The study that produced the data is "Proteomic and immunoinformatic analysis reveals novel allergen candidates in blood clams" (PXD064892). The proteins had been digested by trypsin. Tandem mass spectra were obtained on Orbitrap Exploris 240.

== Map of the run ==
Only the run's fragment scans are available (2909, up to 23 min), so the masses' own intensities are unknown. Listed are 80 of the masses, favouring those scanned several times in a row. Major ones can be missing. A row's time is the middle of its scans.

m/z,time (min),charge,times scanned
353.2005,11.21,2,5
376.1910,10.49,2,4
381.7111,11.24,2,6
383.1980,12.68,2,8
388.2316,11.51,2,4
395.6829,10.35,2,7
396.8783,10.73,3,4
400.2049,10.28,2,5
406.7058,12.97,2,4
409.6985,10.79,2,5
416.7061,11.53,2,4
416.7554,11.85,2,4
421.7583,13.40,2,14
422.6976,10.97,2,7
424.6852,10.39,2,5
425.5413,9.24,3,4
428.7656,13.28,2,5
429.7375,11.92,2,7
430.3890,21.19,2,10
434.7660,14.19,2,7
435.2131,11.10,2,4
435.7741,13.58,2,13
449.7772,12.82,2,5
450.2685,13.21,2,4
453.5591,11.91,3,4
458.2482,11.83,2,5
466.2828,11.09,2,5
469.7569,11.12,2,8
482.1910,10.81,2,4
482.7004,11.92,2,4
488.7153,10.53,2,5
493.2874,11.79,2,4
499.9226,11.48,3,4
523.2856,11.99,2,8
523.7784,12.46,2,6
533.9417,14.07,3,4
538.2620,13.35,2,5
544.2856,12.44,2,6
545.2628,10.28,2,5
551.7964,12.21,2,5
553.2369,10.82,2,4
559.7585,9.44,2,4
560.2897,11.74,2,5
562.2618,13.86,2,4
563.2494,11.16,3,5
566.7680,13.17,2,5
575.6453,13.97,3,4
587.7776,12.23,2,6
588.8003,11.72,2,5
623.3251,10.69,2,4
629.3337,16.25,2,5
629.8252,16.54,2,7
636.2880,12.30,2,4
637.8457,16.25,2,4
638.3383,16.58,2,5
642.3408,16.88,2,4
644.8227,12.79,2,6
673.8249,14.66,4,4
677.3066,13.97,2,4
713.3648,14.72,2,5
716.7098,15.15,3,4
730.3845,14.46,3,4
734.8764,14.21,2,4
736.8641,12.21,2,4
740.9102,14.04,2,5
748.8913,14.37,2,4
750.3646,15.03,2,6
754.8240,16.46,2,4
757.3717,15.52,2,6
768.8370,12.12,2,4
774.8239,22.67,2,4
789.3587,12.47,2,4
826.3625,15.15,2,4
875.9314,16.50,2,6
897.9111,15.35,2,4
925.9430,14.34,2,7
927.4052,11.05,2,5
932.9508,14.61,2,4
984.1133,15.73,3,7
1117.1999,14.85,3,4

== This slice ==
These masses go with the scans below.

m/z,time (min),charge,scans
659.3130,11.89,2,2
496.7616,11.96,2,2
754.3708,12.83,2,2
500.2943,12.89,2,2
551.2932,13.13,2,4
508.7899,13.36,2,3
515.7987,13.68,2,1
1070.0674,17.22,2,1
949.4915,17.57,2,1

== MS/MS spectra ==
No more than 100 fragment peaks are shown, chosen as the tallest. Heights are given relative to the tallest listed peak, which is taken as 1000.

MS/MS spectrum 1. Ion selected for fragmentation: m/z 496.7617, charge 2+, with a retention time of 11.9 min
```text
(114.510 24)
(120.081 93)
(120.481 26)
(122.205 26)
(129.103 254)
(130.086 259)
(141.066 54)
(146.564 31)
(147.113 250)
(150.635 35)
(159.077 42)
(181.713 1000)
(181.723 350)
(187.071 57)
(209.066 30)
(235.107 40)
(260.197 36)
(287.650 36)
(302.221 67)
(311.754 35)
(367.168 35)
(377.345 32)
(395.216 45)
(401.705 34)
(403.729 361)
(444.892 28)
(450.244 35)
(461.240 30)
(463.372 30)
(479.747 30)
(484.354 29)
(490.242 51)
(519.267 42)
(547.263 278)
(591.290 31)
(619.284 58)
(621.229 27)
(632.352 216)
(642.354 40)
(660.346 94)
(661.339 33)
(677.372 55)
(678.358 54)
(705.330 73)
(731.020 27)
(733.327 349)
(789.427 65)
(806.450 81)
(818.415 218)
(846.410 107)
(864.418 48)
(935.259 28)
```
Possible identities: no confident match

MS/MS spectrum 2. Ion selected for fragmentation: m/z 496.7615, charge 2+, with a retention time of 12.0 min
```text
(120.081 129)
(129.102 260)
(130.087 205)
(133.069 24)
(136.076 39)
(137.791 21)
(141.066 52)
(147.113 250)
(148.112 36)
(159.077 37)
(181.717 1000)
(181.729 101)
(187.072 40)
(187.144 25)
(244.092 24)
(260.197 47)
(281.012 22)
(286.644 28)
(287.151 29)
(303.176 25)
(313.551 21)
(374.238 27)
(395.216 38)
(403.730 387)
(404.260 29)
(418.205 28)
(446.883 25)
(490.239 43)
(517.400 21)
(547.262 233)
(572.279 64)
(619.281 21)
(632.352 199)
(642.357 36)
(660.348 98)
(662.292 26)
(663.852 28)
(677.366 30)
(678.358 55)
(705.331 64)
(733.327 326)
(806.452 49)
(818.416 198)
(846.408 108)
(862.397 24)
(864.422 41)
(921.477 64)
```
Possible identities: unknown

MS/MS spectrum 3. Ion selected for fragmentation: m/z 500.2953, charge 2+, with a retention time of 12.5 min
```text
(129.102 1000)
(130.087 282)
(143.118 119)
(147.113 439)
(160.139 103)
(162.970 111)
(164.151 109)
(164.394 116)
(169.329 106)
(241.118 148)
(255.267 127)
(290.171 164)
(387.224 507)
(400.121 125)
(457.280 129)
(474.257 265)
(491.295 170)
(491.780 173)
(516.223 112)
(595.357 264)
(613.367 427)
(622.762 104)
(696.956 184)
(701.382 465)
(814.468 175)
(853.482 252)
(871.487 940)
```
Possible identities:
* KGLGGLSPE(me)K, probability 90%
Annotated peaks: 147.113 is y1, 290.171 is y2, 387.224 is y3, 474.257 is y4, 701.382 is y7, 814.468 is y8, 871.487 is y9, 613.367 is b7, 853.482 is b9, 129.102 is y1-H2O, 130.087 is y1-NH3, 595.357 is b7-H2O, 491.295 is precursor-H2O++, 491.780 is precursor-NH3++, 241.118 is int(PE(me))

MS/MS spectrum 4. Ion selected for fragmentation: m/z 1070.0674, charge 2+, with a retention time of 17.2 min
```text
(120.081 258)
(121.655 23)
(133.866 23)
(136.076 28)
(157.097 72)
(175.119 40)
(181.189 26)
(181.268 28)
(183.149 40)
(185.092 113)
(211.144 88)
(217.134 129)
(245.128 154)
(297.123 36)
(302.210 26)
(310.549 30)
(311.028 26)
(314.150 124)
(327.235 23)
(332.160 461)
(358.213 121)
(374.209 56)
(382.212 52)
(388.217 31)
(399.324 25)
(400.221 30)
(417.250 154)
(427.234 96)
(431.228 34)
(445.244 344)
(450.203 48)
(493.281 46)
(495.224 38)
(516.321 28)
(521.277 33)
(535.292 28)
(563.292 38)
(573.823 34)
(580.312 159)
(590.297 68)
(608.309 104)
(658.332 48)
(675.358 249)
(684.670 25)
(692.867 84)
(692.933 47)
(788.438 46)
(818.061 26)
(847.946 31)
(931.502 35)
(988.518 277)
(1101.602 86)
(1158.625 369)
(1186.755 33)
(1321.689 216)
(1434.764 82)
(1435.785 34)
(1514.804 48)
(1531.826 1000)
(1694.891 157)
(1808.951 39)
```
Possible identities:
* SPFLYPLYGLGE(me)LPQGFAR, probability 90%
Annotated peaks: 175.119 is y1, 675.358 is y6, 788.438 is y7, 931.502 is y8, 988.518 is y9, 1101.602 is y10, 1158.625 is y11, 1321.689 is y12, 1434.764 is y13, 1531.826 is y14, 1694.891 is y15, 847.946 is y15++, 185.092 is b2, 332.160 is b3, 445.244 is b4, 608.309 is b5, 658.332 is y6-NH3, 1514.804 is y14-NH3, 314.150 is b3-H2O, 427.234 is b4-H2O, 590.297 is b5-H2O, 157.097 is a2, 417.250 is a4, 580.312 is a5, 183.149 is int(PL-CO), 211.144 is int(PL), 217.134 is int(PF-CO), 245.128 is int(PF), 358.213 is int(PFL), 374.209 is int(LYP), 431.228 is int(PLYG), 521.277 is int(PFLY), 120.081 is Imm-F, 136.076 is Imm-Y

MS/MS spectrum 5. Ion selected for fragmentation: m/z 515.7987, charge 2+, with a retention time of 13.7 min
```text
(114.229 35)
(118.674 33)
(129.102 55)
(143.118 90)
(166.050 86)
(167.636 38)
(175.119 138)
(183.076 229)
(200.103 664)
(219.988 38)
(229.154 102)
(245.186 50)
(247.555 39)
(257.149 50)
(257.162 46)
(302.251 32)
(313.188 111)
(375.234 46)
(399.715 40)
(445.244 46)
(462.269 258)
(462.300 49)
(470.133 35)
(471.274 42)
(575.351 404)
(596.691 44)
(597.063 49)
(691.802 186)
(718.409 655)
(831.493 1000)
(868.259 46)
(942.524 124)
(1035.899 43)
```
Possible identities:
* AQLE(me)ISSVR(me), probability 90%
Annotated peaks: 375.234 is y3, 462.269 is y4, 575.351 is y5, 718.409 is y6, 831.493 is y7, 200.103 is b2, 313.188 is b3, 445.244 is y4-NH3, 942.524 is y8-NH3, 471.274 is y8-H2O++, 183.076 is b2-NH3, 229.154 is int(LE(me)-CO), 257.149 is int(LE(me))

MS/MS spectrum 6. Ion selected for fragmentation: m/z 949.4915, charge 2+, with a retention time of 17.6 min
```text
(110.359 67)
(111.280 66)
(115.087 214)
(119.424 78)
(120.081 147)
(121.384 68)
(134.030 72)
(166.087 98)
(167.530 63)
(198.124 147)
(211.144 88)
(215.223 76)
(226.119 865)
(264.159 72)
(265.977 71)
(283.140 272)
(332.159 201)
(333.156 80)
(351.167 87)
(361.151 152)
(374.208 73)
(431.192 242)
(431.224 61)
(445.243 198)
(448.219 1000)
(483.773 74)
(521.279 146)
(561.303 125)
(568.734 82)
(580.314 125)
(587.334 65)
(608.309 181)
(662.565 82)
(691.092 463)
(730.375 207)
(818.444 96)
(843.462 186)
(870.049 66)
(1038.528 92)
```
Against scan 4, this peptide measures about 241.15 Da lighter. The peaks in common include scan 4's b3, b4 and b5.
Possible identities:
* SPFLYPLYGLGELPQGF, probability 99%
Annotated peaks: 166.087 is y1, 351.167 is y3, 448.219 is y4, 561.303 is y5, 332.159 is b3, 445.243 is b4, 608.309 is b5, 818.444 is b7, 1038.528 is b9, 333.156 is y3-H2O, 431.192 is y4-NH3, 580.314 is a5, 283.140 is int(PQG), 374.208 is int(LYP), 521.279 is int(PFLY), 120.081 is Imm-F

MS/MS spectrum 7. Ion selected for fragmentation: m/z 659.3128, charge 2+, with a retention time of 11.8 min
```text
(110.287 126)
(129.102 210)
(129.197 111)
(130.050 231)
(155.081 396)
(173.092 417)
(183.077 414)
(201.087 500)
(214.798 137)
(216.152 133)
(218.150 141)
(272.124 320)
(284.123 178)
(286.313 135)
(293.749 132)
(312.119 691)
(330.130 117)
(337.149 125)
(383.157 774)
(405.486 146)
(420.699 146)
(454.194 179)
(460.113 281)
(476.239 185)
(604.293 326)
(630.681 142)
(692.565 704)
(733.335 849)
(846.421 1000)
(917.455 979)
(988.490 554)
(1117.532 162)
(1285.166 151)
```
Possible identities:
* EAEAALEQEEAK, probability 99%
Annotated peaks: 218.150 is y2, 476.239 is y4, 604.293 is y5, 733.335 is y6, 846.421 is y7, 917.455 is y8, 988.490 is y9, 1117.532 is y10, 201.087 is b2, 330.130 is b3, 129.102 is y1-H2O, 183.077 is b2-H2O, 312.119 is b3-H2O, 383.157 is b4-H2O, 454.194 is b5-H2O, 173.092 is a2, 272.124 is int(AEA)

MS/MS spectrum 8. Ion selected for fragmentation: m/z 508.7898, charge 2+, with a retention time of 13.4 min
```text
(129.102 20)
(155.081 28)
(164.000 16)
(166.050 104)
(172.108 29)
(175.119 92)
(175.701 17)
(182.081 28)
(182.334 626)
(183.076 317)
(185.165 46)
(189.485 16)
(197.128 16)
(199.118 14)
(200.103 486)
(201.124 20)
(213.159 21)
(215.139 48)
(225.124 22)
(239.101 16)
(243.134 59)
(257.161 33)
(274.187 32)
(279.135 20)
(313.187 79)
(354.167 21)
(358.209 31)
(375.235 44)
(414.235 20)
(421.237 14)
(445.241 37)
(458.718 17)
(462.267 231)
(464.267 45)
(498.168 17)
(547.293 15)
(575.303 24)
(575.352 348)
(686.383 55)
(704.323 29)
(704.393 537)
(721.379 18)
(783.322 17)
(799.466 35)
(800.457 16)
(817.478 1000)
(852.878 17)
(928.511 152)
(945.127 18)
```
Possible identities: unidentified

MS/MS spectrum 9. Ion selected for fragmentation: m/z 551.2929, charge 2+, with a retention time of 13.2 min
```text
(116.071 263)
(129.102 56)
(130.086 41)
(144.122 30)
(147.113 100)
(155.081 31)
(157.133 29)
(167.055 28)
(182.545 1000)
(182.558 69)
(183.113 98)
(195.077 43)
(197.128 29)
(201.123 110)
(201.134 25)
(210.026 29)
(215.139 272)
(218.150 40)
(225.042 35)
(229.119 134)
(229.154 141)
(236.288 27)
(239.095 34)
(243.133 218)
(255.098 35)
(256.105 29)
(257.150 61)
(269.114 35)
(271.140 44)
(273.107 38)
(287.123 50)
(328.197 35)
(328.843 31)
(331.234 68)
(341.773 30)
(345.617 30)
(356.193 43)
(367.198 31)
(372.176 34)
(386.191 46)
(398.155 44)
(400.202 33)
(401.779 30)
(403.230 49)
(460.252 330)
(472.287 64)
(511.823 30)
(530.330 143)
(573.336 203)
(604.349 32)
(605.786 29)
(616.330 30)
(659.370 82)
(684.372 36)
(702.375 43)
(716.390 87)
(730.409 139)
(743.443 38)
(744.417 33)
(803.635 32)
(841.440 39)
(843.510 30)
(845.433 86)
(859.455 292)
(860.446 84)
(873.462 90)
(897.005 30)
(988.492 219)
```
Possible identities: no peptide assigned

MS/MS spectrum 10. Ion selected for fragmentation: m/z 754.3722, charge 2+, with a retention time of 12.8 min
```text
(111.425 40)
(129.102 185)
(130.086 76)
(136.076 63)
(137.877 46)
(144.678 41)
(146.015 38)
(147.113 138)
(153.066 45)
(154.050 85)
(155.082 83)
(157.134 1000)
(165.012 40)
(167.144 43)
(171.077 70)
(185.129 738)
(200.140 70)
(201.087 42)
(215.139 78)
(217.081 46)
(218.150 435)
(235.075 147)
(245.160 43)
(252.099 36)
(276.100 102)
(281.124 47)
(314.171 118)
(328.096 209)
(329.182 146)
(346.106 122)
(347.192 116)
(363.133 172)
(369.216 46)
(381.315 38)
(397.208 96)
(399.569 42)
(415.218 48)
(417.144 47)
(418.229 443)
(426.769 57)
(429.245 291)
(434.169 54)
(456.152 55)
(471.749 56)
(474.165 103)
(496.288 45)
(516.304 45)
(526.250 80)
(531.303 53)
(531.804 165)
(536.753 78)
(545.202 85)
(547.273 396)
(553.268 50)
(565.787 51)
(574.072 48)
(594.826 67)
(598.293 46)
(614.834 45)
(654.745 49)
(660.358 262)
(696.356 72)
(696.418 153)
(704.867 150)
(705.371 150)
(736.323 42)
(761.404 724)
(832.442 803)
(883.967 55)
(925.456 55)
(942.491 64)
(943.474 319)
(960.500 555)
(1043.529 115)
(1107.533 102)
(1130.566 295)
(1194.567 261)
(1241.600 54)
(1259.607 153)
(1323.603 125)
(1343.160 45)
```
Possible identities: no peptide assigned

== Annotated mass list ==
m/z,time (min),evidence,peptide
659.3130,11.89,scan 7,EAEAALEQEEAK
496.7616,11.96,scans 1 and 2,unassigned
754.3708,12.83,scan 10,unassigned
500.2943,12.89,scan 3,KGLGGLSPE(me)K
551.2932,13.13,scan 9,unassigned
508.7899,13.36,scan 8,unassigned
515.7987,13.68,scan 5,AQLE(me)ISSVR(me)
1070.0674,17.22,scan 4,SPFLYPLYGLGE(me)LPQGFAR
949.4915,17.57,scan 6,SPFLYPLYGLGELPQGF